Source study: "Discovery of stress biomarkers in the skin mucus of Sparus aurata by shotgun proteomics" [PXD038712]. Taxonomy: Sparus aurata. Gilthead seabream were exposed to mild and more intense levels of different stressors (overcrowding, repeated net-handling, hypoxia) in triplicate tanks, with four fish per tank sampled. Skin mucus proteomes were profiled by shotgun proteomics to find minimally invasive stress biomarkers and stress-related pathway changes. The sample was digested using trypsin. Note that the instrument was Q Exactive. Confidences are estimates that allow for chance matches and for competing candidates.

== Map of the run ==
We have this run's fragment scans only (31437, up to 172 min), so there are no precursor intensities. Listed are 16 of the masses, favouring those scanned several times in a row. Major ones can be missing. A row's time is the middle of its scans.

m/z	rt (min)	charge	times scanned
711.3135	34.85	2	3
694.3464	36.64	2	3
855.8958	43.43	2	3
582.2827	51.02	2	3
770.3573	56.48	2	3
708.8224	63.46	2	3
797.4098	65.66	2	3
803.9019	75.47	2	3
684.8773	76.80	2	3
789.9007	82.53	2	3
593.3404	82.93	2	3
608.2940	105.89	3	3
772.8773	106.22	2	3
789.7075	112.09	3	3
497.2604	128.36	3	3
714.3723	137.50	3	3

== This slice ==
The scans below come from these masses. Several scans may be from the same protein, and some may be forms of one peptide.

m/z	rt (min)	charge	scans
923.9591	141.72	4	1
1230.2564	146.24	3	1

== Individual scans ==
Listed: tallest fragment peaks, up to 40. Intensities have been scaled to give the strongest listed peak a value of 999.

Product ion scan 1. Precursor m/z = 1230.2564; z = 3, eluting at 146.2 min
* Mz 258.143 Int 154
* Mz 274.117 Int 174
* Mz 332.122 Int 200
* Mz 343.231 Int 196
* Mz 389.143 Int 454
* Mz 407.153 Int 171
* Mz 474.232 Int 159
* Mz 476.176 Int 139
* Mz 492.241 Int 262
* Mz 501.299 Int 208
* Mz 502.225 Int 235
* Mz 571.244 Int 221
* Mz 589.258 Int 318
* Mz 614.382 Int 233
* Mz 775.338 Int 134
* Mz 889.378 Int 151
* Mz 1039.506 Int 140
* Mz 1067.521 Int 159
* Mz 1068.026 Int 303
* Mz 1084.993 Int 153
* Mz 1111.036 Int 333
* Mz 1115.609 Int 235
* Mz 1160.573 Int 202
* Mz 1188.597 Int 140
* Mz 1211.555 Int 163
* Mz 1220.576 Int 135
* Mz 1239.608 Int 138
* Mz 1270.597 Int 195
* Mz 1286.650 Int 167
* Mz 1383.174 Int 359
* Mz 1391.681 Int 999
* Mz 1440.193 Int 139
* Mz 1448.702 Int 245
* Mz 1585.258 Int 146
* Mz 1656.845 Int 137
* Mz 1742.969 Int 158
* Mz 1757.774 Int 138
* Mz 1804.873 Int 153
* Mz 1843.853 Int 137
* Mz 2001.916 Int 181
Ion assignments:
343.231	y3 +VPK
501.299	y5 +SA
614.382	y6 +I
1188.597	y10
1391.681	y26^2+
1448.702	y27^2+ +N
1585.258	y29^2+ +SW
407.153	b4
1220.576	y23-H2O^2+
1383.174	y26-NH3^2+
1440.193	y27-NH3^2+
332.122	b3-H2O
389.143	b4-H2O
502.225	b5-H2O
589.258	b6-H2O
775.338	b7-H2O
889.378	b8-H2O
258.143	internal GLS
274.117	internal SW
474.232	internal TVC(cam)L
Proposed peptide: EGYGLSWNPNLSGSLLSASDDHTVC(cam)LWDISAVPK (toss-up)

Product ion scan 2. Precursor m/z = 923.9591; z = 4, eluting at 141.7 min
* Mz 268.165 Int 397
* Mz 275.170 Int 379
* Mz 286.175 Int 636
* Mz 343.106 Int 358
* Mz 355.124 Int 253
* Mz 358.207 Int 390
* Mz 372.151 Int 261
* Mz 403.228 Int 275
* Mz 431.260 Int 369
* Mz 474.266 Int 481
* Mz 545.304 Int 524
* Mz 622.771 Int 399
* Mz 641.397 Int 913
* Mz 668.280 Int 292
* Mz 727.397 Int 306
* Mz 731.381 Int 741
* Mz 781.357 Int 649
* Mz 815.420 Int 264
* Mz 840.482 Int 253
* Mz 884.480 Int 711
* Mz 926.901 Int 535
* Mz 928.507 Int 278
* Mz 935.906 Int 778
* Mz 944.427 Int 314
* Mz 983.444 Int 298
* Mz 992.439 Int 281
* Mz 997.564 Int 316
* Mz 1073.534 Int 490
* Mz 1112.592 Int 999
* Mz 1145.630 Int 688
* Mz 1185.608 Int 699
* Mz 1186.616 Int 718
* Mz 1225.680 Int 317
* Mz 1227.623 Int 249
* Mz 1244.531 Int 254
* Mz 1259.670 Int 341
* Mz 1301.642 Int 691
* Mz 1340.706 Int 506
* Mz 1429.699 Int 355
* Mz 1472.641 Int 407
Ion assignments:
431.260	y4
641.397	y6 +PI
884.480	y8 +NE
997.564	y9 +I
1112.592	y10 +D
1225.680	y11 +I
1340.706	y12 +D
935.906	b17^2+
343.106	b3-NH3
926.901	b17-H2O^2+
983.444	b18-H2O^2+
268.165	internal PIG
286.175	internal ITA
372.151	internal QQD
Proposed peptide: QAC(cam)LEEGVEEHTITASDLIQQDIDINEPIGNLK (very likely)

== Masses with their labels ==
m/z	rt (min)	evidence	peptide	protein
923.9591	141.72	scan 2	QAC(cam)LEEGVEEHTITASDLIQQDIDINEPIGNLK	GABPA
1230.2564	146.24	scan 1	EGYGLSWNPNLSGSLLSASDDHTVC(cam)LWDISAVPK (uncertain)	RBBP7, if the peptide is right